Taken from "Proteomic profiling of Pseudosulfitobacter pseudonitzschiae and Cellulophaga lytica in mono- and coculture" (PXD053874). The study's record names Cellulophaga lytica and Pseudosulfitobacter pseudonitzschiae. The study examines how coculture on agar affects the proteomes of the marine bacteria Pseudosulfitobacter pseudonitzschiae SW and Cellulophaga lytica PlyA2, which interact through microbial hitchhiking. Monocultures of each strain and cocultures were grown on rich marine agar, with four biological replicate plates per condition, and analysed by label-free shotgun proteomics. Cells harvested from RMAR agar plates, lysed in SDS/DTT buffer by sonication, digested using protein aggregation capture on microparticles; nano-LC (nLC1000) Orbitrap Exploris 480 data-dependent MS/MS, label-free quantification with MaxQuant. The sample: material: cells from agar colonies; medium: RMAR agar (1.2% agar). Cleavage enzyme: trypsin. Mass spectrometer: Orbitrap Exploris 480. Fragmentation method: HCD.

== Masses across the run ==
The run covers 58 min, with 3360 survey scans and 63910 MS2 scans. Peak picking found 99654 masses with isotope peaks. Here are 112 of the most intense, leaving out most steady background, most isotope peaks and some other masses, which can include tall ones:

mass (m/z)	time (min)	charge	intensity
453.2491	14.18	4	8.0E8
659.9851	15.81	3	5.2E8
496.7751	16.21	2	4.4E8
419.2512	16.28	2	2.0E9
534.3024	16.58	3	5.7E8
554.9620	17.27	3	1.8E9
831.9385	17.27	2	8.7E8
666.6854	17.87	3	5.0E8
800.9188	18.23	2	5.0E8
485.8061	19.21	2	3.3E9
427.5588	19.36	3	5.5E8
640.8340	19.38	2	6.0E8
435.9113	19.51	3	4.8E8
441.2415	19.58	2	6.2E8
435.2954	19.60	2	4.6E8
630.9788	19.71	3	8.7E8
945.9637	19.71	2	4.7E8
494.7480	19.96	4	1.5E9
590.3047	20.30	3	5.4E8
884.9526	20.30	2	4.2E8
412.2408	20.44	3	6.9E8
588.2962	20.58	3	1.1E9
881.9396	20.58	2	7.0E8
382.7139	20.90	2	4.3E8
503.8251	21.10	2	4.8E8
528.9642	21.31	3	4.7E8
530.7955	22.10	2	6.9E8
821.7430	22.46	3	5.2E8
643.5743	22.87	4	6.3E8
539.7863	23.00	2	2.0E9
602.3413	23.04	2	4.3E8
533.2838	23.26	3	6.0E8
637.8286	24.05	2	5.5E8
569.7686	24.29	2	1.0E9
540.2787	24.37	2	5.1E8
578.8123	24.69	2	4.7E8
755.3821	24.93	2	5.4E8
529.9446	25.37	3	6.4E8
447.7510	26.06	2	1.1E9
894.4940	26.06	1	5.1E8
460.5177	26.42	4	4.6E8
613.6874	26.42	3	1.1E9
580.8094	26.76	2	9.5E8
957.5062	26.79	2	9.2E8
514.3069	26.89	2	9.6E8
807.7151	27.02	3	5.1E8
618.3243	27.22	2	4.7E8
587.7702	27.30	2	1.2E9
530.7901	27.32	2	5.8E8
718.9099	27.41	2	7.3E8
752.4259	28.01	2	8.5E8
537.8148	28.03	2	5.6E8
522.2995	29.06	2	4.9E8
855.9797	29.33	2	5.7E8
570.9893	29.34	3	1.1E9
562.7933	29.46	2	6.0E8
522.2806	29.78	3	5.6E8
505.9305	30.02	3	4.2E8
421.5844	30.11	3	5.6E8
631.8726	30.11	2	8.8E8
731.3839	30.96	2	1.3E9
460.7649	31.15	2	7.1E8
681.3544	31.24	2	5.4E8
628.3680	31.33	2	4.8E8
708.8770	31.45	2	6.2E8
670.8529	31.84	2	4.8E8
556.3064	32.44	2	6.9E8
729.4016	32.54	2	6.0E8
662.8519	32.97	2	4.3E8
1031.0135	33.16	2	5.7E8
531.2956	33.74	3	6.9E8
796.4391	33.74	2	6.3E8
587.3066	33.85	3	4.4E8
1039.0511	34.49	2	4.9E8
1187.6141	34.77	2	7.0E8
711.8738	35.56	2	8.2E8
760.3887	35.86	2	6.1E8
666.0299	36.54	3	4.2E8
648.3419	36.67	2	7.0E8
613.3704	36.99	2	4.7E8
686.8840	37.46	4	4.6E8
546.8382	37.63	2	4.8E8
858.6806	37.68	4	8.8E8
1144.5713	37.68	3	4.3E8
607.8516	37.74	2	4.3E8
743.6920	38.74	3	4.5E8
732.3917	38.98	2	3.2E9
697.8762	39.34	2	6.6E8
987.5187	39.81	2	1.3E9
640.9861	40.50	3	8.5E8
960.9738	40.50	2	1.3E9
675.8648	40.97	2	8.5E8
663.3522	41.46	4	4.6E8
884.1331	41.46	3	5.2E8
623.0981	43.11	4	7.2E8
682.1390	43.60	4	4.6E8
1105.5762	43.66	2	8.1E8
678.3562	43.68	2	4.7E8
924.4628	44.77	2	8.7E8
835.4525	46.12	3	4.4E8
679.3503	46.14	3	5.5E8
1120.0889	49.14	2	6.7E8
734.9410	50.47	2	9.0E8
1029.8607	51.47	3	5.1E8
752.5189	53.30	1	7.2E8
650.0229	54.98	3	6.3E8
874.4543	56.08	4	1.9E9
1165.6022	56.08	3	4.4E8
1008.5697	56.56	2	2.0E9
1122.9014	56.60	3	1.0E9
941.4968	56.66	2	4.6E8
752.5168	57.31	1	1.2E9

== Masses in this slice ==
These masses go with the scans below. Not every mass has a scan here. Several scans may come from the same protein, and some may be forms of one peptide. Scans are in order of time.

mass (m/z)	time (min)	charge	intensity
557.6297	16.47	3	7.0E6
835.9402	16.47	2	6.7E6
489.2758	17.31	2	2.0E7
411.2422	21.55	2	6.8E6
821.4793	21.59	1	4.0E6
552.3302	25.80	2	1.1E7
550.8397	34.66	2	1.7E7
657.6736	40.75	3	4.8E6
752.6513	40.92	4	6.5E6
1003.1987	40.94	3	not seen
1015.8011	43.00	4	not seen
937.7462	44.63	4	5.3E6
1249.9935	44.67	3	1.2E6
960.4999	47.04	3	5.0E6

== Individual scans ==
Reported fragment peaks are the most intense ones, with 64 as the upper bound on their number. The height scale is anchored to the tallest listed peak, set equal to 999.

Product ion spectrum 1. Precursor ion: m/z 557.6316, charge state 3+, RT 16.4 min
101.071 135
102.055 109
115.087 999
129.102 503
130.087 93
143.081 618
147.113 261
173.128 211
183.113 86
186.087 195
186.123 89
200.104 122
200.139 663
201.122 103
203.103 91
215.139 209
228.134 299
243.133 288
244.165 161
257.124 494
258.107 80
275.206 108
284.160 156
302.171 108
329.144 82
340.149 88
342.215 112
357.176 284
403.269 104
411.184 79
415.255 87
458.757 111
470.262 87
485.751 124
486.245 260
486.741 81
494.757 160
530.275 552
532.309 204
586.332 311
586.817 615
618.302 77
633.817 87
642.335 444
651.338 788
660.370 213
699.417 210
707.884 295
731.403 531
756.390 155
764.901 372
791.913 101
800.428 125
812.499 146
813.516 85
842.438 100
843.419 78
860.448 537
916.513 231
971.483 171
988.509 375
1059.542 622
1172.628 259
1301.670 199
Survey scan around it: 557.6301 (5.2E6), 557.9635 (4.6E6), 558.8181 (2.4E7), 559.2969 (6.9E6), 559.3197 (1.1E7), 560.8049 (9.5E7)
Peak identities:
* 101.071 = immonium Q
* 102.055 = immonium E
* 115.087 = a2
* 129.102 = y1-H2O
* 130.087 = y1-NH3
* 143.081 = b2
* 147.113 = y1
* 186.087 = internal AN
* 200.104 = internal AQ
* 200.139 = internal NI-CO
* 215.139 = internal IE-CO
* 228.134 = internal NI
* 243.133 = internal IE
* 257.124 = b3
* 258.107 = internal QE
* 275.206 = y2
* 329.144 = internal AQE
* 357.176 = internal NIE
* 403.269 = y3
* 470.262 = internal NIEL
* 485.751 = y8-H2O^2+
* 486.245 = y8-NH3^2+
* 494.757 = y8^2+
* 530.275 = y9^2+
* 532.309 = y4
* 586.817 = y10^2+
* 642.335 = y11-H2O^2+
* 651.338 = y11^2+
* 660.370 = y5
* 707.884 = y12^2+
* 731.403 = y6
* 756.390 = y13-NH3^2+
* 764.901 = y13^2+
* 791.913 = y14-NH3^2+
* 800.428 = y14^2+
* 842.438 = y7-H2O
* 843.419 = y7-NH3
* 860.448 = y7
* 971.483 = y8-NH3
* 988.509 = y8
* 1059.542 = y9
* 1172.628 = y10
* 1301.670 = y11
Best hit: AANIELAQEAQEQKK
Posterior probability: 99%
Not ruled out: n/a
Protein: histidine kinase (Celly_1237, F0RGN6)
Probable second peptide in the scan: TTVLLGPERK (2+, m/z 557.34): b2 203.103, b3 302.171, b4 415.255, y5 586.332, y6 699.417, y7 812.499

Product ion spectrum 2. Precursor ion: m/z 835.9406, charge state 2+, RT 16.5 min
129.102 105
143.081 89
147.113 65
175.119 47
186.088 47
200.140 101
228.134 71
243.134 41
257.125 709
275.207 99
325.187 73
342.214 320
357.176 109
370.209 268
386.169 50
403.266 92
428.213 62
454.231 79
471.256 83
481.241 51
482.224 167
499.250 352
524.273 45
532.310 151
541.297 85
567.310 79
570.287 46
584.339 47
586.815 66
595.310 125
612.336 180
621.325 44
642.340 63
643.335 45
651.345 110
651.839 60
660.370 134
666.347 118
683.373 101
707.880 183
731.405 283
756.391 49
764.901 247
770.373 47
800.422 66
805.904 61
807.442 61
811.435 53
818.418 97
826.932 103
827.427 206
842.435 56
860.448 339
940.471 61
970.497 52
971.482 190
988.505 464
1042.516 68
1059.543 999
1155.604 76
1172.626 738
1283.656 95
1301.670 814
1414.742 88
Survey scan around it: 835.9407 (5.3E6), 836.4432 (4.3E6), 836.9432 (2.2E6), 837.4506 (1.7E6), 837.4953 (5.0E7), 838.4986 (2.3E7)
The same neutral mass as scan 1, at another charge and at about the same time. Shared peaks include that scan's y8, y9, y10, y10^2+, y11, y12^2+, y13^2+ and y14^2+.
Peak identities:
* 129.102 = y1-H2O
* 143.081 = b2
* 147.113 = y1
* 186.088 = internal AN
* 200.140 = internal NI-CO
* 228.134 = internal NI
* 243.134 = internal IE
* 257.125 = b3
* 275.207 = y2
* 342.214 = a4
* 357.176 = internal NIE
* 370.209 = b4
* 386.169 = internal QEQ
* 403.266 = y3
* 428.213 = internal ANIE
* 471.256 = a5
* 481.241 = b5-H2O
* 482.224 = b5-NH3
* 499.250 = b5
* 532.310 = y4
* 584.339 = a6
* 586.815 = y10^2+
* 595.310 = b6-NH3
* 612.336 = b6
* 643.335 = y5-NH3
* 660.370 = y5
* 666.347 = b7-NH3
* 683.373 = b7
* 707.880 = y12^2+
* 731.405 = y6
* 756.391 = y13-NH3^2+
* 764.901 = y13^2+
* 800.422 = y14^2+
* 811.435 = b8
* 826.932 = parent-H2O^2+
* 827.427 = parent-NH3^2+
* 842.435 = y7-H2O
* 860.448 = y7
* 940.471 = b9
* 970.497 = y8-H2O
* 971.482 = y8-NH3
* 988.505 = y8
* 1042.516 = y9-NH3
* 1059.543 = y9
* 1155.604 = y10-NH3
* 1172.626 = y10
* 1283.656 = y11-H2O
* 1301.670 = y11
* 1414.742 = y12
Best hit: AANIELAQEAQEQKK
Posterior probability: 99%
Not ruled out: n/a
Protein: histidine kinase (Celly_1237, F0RGN6)

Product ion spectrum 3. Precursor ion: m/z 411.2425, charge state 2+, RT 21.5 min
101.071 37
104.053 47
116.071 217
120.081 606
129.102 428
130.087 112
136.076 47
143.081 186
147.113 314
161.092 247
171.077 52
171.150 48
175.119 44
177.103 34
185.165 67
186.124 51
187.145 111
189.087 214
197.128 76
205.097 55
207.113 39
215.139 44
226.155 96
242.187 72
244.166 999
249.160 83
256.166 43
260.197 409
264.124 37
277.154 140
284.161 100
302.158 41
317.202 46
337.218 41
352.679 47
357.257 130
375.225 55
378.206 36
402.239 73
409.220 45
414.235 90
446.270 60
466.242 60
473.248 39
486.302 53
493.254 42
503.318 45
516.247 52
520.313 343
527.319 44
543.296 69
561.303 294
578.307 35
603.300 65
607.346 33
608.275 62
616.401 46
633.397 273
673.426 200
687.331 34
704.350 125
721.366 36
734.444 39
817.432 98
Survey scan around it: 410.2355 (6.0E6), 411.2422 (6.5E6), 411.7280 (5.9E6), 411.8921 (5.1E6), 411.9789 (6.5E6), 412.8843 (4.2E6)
Peak identities:
* 129.102 = y1-H2O
* 130.087 = y1-NH3
* 136.076 = immonium Y
* 147.113 = y1
* 161.092 = a2
* 171.077 = b2-H2O
* 189.087 = b2
* 226.155 = y2-H2O
* 244.166 = y2
* 284.161 = b3-H2O
* 317.202 = y5^2+
* 402.239 = parent-H2O^2+
* 520.313 = y4
* 633.397 = y5
* 734.444 = y6
Best hit: STIYIPK
Posterior probability: 99%
Not ruled out: n/a
Protein: histidine kinase (Celly_1237, F0RGN6)
Probable second peptide in the scan: SKDNAIVVITHYQR (4+, m/z 411.73): y1 175.119, y3 466.242, y4 603.300, y5 704.350, y6 817.432

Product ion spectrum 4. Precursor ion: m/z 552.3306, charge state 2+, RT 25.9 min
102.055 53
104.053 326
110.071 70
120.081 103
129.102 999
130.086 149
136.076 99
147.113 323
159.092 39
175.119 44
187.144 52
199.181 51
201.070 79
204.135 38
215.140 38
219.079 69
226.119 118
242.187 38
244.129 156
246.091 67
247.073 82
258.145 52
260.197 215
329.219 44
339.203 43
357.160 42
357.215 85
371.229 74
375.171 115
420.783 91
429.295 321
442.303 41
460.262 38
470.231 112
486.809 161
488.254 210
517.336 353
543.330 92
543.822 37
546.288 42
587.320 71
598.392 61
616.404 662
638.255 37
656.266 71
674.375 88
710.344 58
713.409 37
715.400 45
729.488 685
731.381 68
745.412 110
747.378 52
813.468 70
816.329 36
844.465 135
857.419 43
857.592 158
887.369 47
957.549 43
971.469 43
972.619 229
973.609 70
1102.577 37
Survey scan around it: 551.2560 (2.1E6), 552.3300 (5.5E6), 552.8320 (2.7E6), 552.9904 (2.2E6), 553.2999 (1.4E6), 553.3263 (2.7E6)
Peak identities:
* 104.053 = immonium M
* 129.102 = y1-H2O
* 130.086 = y1-NH3
* 147.113 = y1
* 219.079 = a2
* 242.187 = y2-H2O
* 244.129 = internal DK
* 247.073 = b2
* 258.145 = internal SGI
* 260.197 = y2
* 357.160 = b3-H2O
* 357.215 = internal DKL
* 371.229 = internal SGIL
* 375.171 = b3
* 420.783 = y8-NH3^2+
* 429.295 = y8^2+
* 460.262 = a4
* 486.809 = y9^2+
* 488.254 = b4
* 517.336 = y5
* 543.330 = parent-H2O^2+
* 587.320 = b5
* 598.392 = y6-H2O
* 616.404 = y6
* 729.488 = y7
* 731.381 = b7
* 844.465 = b8
* 957.549 = b9
* 972.619 = y9
Best hit: MDKLVSGILK
Posterior probability: 99%
Not ruled out: n/a
Protein: histidine kinase (Celly_1237, F0RGN6)

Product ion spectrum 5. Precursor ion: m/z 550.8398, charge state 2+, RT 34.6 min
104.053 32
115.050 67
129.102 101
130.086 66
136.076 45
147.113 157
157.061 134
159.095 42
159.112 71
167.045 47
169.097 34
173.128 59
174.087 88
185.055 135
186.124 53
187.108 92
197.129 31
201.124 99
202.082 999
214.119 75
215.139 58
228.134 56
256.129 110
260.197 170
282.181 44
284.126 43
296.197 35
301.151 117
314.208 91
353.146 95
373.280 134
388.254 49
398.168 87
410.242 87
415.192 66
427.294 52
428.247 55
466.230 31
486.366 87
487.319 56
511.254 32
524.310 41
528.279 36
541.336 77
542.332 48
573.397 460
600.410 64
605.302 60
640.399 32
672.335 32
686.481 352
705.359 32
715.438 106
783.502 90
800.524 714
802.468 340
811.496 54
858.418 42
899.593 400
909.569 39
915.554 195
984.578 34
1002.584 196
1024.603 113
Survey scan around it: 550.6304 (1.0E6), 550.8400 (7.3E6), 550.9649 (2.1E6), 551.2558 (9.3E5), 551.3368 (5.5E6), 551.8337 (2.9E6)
Peak identities:
* 129.102 = y1-H2O
* 130.086 = y1-NH3
* 147.113 = y1
* 173.128 = internal IS-CO
* 174.087 = a2
* 185.055 = b2-NH3
* 186.124 = internal NV-CO
* 201.124 = internal IS
* 202.082 = b2
* 214.119 = internal NV
* 228.134 = internal NI
* 260.197 = y2
* 284.126 = b3-NH3
* 296.197 = internal ISL-H2O
* 301.151 = b3
* 314.208 = internal ISL
* 373.280 = y3
* 398.168 = b4-NH3
* 415.192 = b4
* 427.294 = internal ISLL
* 428.247 = internal NISL
* 486.366 = y4
* 511.254 = b5-NH3
* 528.279 = b5
* 573.397 = y5
* 686.481 = y6
* 783.502 = y7-NH3
* 800.524 = y7
* 899.593 = y8
Best hit: SNVNISLLLK
Posterior probability: 99%
Not ruled out: n/a
Protein: histidine kinase (Celly_1237, F0RGN6)

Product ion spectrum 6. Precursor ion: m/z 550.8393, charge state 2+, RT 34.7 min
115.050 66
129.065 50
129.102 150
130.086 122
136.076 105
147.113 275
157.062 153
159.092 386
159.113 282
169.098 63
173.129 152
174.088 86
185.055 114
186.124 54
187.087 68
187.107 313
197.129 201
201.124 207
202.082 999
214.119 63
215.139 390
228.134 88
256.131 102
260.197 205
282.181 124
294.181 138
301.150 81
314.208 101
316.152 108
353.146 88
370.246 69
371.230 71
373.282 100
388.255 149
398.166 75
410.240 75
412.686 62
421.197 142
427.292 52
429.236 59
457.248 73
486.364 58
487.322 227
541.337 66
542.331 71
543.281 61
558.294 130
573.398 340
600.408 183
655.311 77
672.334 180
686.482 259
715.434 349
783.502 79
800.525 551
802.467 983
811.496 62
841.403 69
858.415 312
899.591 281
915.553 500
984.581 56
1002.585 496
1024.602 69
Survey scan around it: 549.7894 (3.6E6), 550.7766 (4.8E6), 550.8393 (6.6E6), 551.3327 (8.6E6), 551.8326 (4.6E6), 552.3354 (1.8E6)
Same precursor as scan 5 and at about the same time. Shared peaks include that scan's y1, y2, y3, y4, y5, y6, y7 and y8.
Peak identities:
* 129.102 = y1-H2O
* 130.086 = y1-NH3
* 147.113 = y1
* 174.088 = a2
* 185.055 = b2-NH3
* 202.082 = b2
* 260.197 = y2
* 301.150 = b3
* 314.208 = internal ISL
* 373.282 = y3
* 398.166 = b4-NH3
* 427.292 = internal ISLL
* 486.364 = y4
* 573.398 = y5
* 686.482 = y6
* 783.502 = y7-NH3
* 800.525 = y7
* 899.591 = y8
Best hit: SNVNISLLLK
Posterior probability: 99%
Not ruled out: n/a
Protein: histidine kinase (Celly_1237, F0RGN6)

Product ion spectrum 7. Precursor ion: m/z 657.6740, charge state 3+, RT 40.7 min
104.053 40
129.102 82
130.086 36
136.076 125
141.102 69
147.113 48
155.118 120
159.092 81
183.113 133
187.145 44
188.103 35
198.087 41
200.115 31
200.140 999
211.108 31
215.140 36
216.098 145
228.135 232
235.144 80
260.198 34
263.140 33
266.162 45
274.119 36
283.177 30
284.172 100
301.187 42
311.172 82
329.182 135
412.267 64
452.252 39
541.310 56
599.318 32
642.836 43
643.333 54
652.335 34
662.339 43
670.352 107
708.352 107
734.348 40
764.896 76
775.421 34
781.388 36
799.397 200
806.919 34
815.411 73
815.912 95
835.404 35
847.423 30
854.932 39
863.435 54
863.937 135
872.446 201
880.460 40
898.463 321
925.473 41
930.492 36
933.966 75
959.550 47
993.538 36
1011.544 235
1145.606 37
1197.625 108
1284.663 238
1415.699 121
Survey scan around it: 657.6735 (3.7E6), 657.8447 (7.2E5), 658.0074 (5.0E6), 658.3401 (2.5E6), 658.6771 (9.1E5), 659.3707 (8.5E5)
Peak identities:
* 104.053 = immonium M
* 129.102 = y1-H2O
* 130.086 = y1-NH3
* 147.113 = y1
* 159.092 = immonium W
* 187.145 = internal TL-CO
* 188.103 = internal NT-CO
* 198.087 = internal NT-H2O
* 200.140 = a2
* 211.108 = b2-NH3
* 215.140 = internal TL
* 216.098 = internal NT
* 228.135 = b2
* 266.162 = y2-H2O
* 274.119 = internal SW
* 284.172 = y2
* 311.172 = internal INT-H2O
* 329.182 = internal INT
* 412.267 = y3
* 541.310 = y4
* 599.318 = y9^2+
* 642.836 = y10^2+
* 643.333 = y10^2+ 13C
* 670.352 = y5
* 708.352 = y11^2+
* 764.896 = y12^2+
* 781.388 = y6-H2O
* 799.397 = y6
* 863.435 = y14-H2O^2+
* 872.446 = y14^2+
* 880.460 = y7-H2O
* 898.463 = y7
* 993.538 = y8-H2O
* 1011.544 = y8
* 1197.625 = y9
* 1284.663 = y10
* 1415.699 = y11
Best hit: NINTLMSWIVEEEKHK
Posterior probability: 98%
Not ruled out: n/a
Protein: histidine kinase (Celly_1237, F0RGN6)

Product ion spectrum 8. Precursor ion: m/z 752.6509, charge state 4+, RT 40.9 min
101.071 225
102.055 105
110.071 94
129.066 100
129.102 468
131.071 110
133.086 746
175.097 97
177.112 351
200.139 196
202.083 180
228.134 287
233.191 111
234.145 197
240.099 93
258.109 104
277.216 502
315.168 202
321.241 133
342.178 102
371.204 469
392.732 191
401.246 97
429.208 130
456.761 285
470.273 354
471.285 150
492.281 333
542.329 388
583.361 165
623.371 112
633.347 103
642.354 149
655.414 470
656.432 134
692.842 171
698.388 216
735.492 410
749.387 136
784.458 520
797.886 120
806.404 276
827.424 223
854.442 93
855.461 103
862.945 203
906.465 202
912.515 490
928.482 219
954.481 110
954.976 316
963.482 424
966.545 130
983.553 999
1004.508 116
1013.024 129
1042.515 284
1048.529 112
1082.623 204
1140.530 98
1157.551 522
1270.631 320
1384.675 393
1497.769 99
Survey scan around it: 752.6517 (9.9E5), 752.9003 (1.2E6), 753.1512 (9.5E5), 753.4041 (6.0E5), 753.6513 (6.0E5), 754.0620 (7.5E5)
Peak identities:
* 101.071 = immonium Q
* 102.055 = immonium E
* 110.071 = immonium H
* 129.102 = y1-H2O
* 200.139 = internal LN-CO
* 202.083 = internal NS
* 228.134 = internal LN
* 234.145 = y2
* 240.099 = internal EQ-H2O
* 258.109 = internal EQ
* 315.168 = internal NSL
* 342.178 = internal NLN
* 371.204 = y3
* 392.732 = b7^2+
* 429.208 = internal NSLN
* 456.761 = b8^2+
* 470.273 = y4
* 492.281 = b9^2+
* 542.329 = b5
* 583.361 = y5
* 633.347 = b12-H2O^2+
* 642.354 = b12^2+
* 655.414 = b6
* 692.842 = y12^2+
* 698.388 = y6
* 749.387 = y13^2+
* 784.458 = b7
* 797.886 = y14-NH3^2+
* 806.404 = y14^2+
* 827.424 = y7
* 854.442 = y15-NH3^2+
* 862.945 = y15^2+
* 906.465 = y16^2+
* 912.515 = b8
* 928.482 = y8
* 954.481 = b26^3+
* 954.976 = y17-NH3^2+
* 963.482 = y17^2+
* 983.553 = b9
* 1004.508 = y18-NH3^2+
* 1013.024 = y18^2+
* 1042.515 = y9
* 1048.529 = y19^2+
* 1082.623 = b10
* 1140.530 = y10-NH3
* 1157.551 = y10
* 1270.631 = y11
* 1384.675 = y12
* 1497.769 = y13
Best hit: KTLQALEQAVNSLNLNLDNTEDIVHSK
Posterior probability: 99%
Not ruled out: n/a
Protein: histidine kinase (Celly_1237, F0RGN6)

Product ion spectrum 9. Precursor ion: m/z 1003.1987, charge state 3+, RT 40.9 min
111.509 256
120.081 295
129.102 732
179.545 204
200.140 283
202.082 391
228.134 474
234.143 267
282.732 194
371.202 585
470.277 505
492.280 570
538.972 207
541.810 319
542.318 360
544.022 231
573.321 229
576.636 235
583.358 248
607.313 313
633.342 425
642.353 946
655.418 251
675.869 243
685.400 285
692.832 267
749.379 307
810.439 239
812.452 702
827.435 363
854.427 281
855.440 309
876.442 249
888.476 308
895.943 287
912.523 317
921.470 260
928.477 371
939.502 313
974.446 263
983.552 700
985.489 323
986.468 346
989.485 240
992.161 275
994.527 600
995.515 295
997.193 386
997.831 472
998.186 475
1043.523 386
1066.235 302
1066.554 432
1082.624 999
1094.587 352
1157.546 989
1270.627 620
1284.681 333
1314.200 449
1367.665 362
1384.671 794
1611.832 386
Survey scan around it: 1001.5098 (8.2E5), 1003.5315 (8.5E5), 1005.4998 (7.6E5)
Same neutral mass as scan 8, at another charge and at about the same time. Recurring here: scan 8's y5, y7, y8, y10, y11, y12, y12^2+ and y13^2+.
Peak identities:
* 129.102 = y1-H2O
* 200.140 = internal LN-CO
* 202.082 = internal NS
* 228.134 = internal LN
* 234.143 = y2
* 371.202 = y3
* 470.277 = y4
* 492.280 = b9^2+
* 541.810 = b10^2+
* 583.358 = y5
* 633.342 = b12-H2O^2+
* 642.353 = b12^2+
* 655.418 = b6
* 692.832 = y12^2+
* 749.379 = y13^2+
* 812.452 = b15^2+
* 827.435 = y7
* 854.427 = y15-NH3^2+
* 912.523 = b8
* 928.477 = y8
* 983.552 = b9
* 997.193 = parent-H2O^3+
* 1082.624 = b10
* 1157.546 = y10
* 1270.627 = y11
* 1367.665 = y12-NH3
* 1384.671 = y12
Best hit: KTLQALEQAVNSLNLNLDNTEDIVHSK
Posterior probability: 99%
Not ruled out: n/a
Protein: histidine kinase (Celly_1237, F0RGN6)

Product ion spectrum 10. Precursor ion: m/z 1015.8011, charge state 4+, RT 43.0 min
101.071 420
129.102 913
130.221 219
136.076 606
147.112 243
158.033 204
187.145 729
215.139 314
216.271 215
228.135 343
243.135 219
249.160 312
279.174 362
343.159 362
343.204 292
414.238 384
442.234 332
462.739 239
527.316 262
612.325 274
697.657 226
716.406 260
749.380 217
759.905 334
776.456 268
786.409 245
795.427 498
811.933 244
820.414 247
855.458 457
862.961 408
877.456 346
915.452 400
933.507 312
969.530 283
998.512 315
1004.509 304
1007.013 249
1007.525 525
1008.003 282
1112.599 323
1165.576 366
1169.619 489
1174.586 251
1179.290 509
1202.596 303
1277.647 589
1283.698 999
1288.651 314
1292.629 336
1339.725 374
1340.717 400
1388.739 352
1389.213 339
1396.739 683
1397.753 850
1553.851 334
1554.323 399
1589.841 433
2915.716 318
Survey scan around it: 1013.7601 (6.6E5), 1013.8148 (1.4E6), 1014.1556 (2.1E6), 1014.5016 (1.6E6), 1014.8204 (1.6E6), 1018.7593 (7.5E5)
Peak identities:
* 101.071 = immonium Q
* 129.102 = y1-H2O
* 147.112 = y1
* 187.145 = a2
* 215.139 = b2
* 249.160 = y7^3+
* 343.159 = internal NLD
* 343.204 = b3
* 414.238 = b4
* 442.234 = internal QALE
* 527.316 = b5
* 776.456 = y14^2+
* 855.458 = b8
* 1169.619 = y21^2+
* 1339.725 = y24^2+
* 1396.739 = y25^2+
* 1553.851 = y28^2+
Best hit: TLQALEQAVNSLNLNLDNTEDIVHSKQNIVSAQKLAK
Posterior probability: 90%
Not ruled out: n/a
Protein: histidine kinase (Celly_1237, F0RGN6)

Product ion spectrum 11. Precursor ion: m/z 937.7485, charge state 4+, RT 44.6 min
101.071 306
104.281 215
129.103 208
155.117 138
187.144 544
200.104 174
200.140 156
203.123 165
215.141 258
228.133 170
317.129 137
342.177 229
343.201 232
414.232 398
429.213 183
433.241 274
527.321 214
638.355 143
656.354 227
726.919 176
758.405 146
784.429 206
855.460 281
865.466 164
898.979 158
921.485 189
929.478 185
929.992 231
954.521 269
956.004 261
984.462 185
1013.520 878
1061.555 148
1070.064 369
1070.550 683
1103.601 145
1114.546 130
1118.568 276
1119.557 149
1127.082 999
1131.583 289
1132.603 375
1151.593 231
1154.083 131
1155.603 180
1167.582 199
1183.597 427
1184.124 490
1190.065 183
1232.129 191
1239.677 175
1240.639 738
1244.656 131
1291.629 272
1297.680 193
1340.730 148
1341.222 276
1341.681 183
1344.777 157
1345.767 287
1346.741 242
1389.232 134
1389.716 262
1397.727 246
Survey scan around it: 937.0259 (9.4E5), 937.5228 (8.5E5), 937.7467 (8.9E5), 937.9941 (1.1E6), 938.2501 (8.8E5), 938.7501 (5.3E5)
Against scan 10, the neutral mass is about 312.21 Da lighter. Recurring here: scan 10's b2, b3, b4, b5 and b8. Moved by the same mass, divided by the ion's charge: scan 10's y21^2+ to 1013.520 (y18^2+ here), y24^2+ to 1183.597 (y21^2+ here), y25^2+ to 1240.639 (y22^2+ here), y28^2+ to 1397.727 (y25^2+ here).
Peak identities:
* 101.071 = immonium Q
* 129.103 = y1-H2O
* 187.144 = a2
* 200.104 = internal QA
* 200.140 = internal LN-CO
* 215.141 = b2
* 228.133 = internal LN
* 342.177 = internal NLN
* 343.201 = b3
* 414.232 = b4
* 429.213 = internal NSLN
* 433.241 = y4
* 527.321 = b5
* 638.355 = b6-H2O
* 656.354 = b6
* 784.429 = b7
* 855.460 = b8
* 898.979 = y16^2+
* 954.521 = b9
* 956.004 = y17^2+
* 1013.520 = y18^2+
* 1061.555 = y19-NH3^2+
* 1070.064 = y19^2+
* 1118.568 = y20-NH3^2+
* 1127.082 = y20^2+
* 1155.603 = b11
* 1183.597 = y21^2+
* 1232.129 = y22-NH3^2+
* 1239.677 = y11
* 1240.639 = y22^2+
* 1389.232 = y25-NH3^2+
* 1397.727 = y25^2+
Best hit: TLQALEQAVNSLNLNLDNTEDIVHSKQNIVSAQK
Posterior probability: 99%
Not ruled out: n/a
Protein: histidine kinase (Celly_1237, F0RGN6)

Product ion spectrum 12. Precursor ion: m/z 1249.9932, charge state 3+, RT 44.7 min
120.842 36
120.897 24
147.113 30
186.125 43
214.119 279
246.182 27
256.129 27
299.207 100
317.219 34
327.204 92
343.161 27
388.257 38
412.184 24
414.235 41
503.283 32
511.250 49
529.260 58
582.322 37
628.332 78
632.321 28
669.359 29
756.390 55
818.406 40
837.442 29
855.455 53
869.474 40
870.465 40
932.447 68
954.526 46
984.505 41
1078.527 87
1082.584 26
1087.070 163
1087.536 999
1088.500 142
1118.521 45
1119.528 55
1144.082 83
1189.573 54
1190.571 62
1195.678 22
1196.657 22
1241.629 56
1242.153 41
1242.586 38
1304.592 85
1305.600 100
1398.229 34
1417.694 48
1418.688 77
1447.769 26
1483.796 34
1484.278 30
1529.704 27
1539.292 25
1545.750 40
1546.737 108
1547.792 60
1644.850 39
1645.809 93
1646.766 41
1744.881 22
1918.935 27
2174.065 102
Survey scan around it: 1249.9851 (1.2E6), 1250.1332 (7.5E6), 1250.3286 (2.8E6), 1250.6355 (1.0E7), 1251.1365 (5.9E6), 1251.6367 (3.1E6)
Peak identities:
* 147.113 = y1
* 246.182 = y2
* 299.207 = y3-H2O
* 317.219 = y3
* 388.257 = y4
* 503.283 = y5
* 632.321 = y6
* 818.406 = y7
* 932.447 = y8
* 1078.527 = y20-NH3^2+
* 1118.521 = y9
* 1119.528 = y9 13C
* 1189.573 = y10
* 1190.571 = y10 13C
* 1241.629 = y24-NH3^2+
* 1304.592 = y11
* 1305.600 = y11 13C
* 1417.694 = y12
* 1418.688 = y12 13C
* 1545.750 = y13
Best hit: PNGVLMAQIAPRGGVIPGTSSVVQLDAWNWEDAAVK as its M+1 isotope
Posterior probability: 90%
Not ruled out: n/a

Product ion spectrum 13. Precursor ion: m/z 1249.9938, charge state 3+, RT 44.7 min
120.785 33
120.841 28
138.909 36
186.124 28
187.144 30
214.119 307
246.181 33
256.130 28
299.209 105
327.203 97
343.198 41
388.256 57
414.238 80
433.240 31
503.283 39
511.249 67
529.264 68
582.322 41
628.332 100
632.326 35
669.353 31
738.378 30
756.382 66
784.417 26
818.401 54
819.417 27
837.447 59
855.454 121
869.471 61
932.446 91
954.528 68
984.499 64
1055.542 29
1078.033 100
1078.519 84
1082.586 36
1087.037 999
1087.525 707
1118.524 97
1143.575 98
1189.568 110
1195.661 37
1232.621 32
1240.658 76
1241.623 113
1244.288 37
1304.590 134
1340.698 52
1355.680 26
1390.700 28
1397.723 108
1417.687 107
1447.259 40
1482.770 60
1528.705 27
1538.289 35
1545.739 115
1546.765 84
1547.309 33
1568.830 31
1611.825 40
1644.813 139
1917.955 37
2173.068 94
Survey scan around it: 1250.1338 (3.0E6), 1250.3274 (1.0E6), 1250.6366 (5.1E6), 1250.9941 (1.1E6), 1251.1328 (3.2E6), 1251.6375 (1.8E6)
Peak identities:
* 214.119 = internal GGV
* 246.181 = y2
* 256.130 = internal PGT
* 299.209 = y3-H2O
* 327.203 = internal VVQ
* 388.256 = y4
* 414.238 = internal SVVQ
* 503.283 = y5
* 529.264 = internal PGTSSV
* 632.326 = y6
* 818.401 = y7
* 932.446 = y8
* 1078.033 = y20-H2O^2+
* 1078.519 = y20-NH3^2+
* 1087.037 = y20^2+
* 1118.524 = y9
* 1143.575 = y21^2+
* 1189.568 = y10
* 1241.623 = y24-NH3^2+
* 1304.590 = y11
* 1417.687 = y12
* 1528.705 = y13-NH3
* 1545.739 = y13
* 1644.813 = y14
* 1917.955 = y17
* 2173.068 = y20
Best hit: PNGVLMAQIAPRGGVIPGTSSVVQLDAWNWEDAAVK as its M+1 isotope
Posterior probability: 85%
Not ruled out: none of these, 15%

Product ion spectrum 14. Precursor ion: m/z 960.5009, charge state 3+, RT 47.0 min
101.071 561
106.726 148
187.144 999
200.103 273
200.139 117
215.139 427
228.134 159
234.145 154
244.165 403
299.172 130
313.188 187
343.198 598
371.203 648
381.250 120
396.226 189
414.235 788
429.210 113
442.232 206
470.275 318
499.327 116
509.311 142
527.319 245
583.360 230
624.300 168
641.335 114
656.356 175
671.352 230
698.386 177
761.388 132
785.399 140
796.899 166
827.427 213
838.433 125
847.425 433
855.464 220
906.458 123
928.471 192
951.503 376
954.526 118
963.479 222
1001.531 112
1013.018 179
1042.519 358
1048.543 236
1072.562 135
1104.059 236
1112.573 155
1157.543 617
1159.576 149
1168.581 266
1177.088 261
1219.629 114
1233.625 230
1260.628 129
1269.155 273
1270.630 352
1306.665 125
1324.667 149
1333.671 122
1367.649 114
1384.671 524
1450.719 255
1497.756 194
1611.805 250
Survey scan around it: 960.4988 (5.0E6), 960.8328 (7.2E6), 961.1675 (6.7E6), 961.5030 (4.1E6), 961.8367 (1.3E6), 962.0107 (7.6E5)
Against scan 9, the neutral mass is about 128.09 Da lighter. The peaks in common include that scan's y3, y4, y5, y7, y8, y10, y11 and y12. Moved by the same mass: that scan's b6 to 527.319 (b5 here), b9 to 855.464 (b8 here), b10 to 954.526 (b9 here).
Peak identities:
* 101.071 = immonium Q
* 187.144 = a2
* 200.103 = internal QA
* 200.139 = internal LN-CO
* 215.139 = b2
* 228.134 = internal LN
* 234.145 = y2
* 299.172 = internal QAV
* 313.188 = internal LQA
* 343.198 = b3
* 371.203 = y3
* 396.226 = b4-H2O
* 414.235 = b4
* 429.210 = internal NSLN
* 442.232 = internal QALE
* 470.275 = y4
* 499.327 = a5
* 509.311 = b5-H2O
* 527.319 = b5
* 583.360 = y5
* 656.356 = b6
* 698.386 = y6
* 827.427 = y7
* 838.433 = b8-NH3
* 855.464 = b8
* 906.458 = y16^2+
* 928.471 = y8
* 954.526 = b9
* 963.479 = y17^2+
* 1013.018 = y18^2+
* 1042.519 = y9
* 1048.543 = y19^2+
* 1104.059 = y20-NH3^2+
* 1112.573 = y20^2+
* 1157.543 = y10
* 1168.581 = y21-NH3^2+
* 1177.088 = y21^2+
* 1233.625 = y22^2+
* 1260.628 = y23-NH3^2+
* 1269.155 = y23^2+
* 1270.630 = y11
* 1324.667 = y24-NH3^2+
* 1367.649 = y12-NH3
* 1384.671 = y12
* 1497.756 = y13
* 1611.805 = y14
Best hit: TLQALEQAVNSLNLNLDNTEDIVHSK
Posterior probability: 99%
Not ruled out: n/a
Protein: histidine kinase (Celly_1237, F0RGN6)

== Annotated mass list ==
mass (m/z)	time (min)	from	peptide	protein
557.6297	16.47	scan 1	AANIELAQEAQEQKK	histidine kinase (F0RGN6)
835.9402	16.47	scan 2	AANIELAQEAQEQKK	histidine kinase (F0RGN6)
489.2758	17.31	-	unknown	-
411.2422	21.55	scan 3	STIYIPK	histidine kinase (F0RGN6)
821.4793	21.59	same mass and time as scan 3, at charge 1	STIYIPK	histidine kinase (F0RGN6)
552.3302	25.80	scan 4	MDKLVSGILK	histidine kinase (F0RGN6)
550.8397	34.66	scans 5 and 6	SNVNISLLLK	histidine kinase (F0RGN6)
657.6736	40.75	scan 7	NINTLMSWIVEEEKHK	histidine kinase (F0RGN6)
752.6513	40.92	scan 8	KTLQALEQAVNSLNLNLDNTEDIVHSK	histidine kinase (F0RGN6)
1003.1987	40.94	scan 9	KTLQALEQAVNSLNLNLDNTEDIVHSK	histidine kinase (F0RGN6)
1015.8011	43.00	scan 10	TLQALEQAVNSLNLNLDNTEDIVHSKQNIVSAQKLAK	histidine kinase (F0RGN6)
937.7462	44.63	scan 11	TLQALEQAVNSLNLNLDNTEDIVHSKQNIVSAQK	histidine kinase (F0RGN6)
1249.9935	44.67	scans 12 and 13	PNGVLMAQIAPRGGVIPGTSSVVQLDAWNWEDAAVK as its M+1 isotope	-
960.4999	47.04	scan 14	TLQALEQAVNSLNLNLDNTEDIVHSK	histidine kinase (F0RGN6)

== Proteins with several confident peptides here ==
- Scans 1, 2, 3, 4, 5, 6, 7, 8, 9, 10, 11 and 14: 9 peptides of histidine kinase (Celly_1237, F0RGN6). These scans cover residues 57-108, 155-170, 189-198, 210-219 and 223-229 of its 353 residues.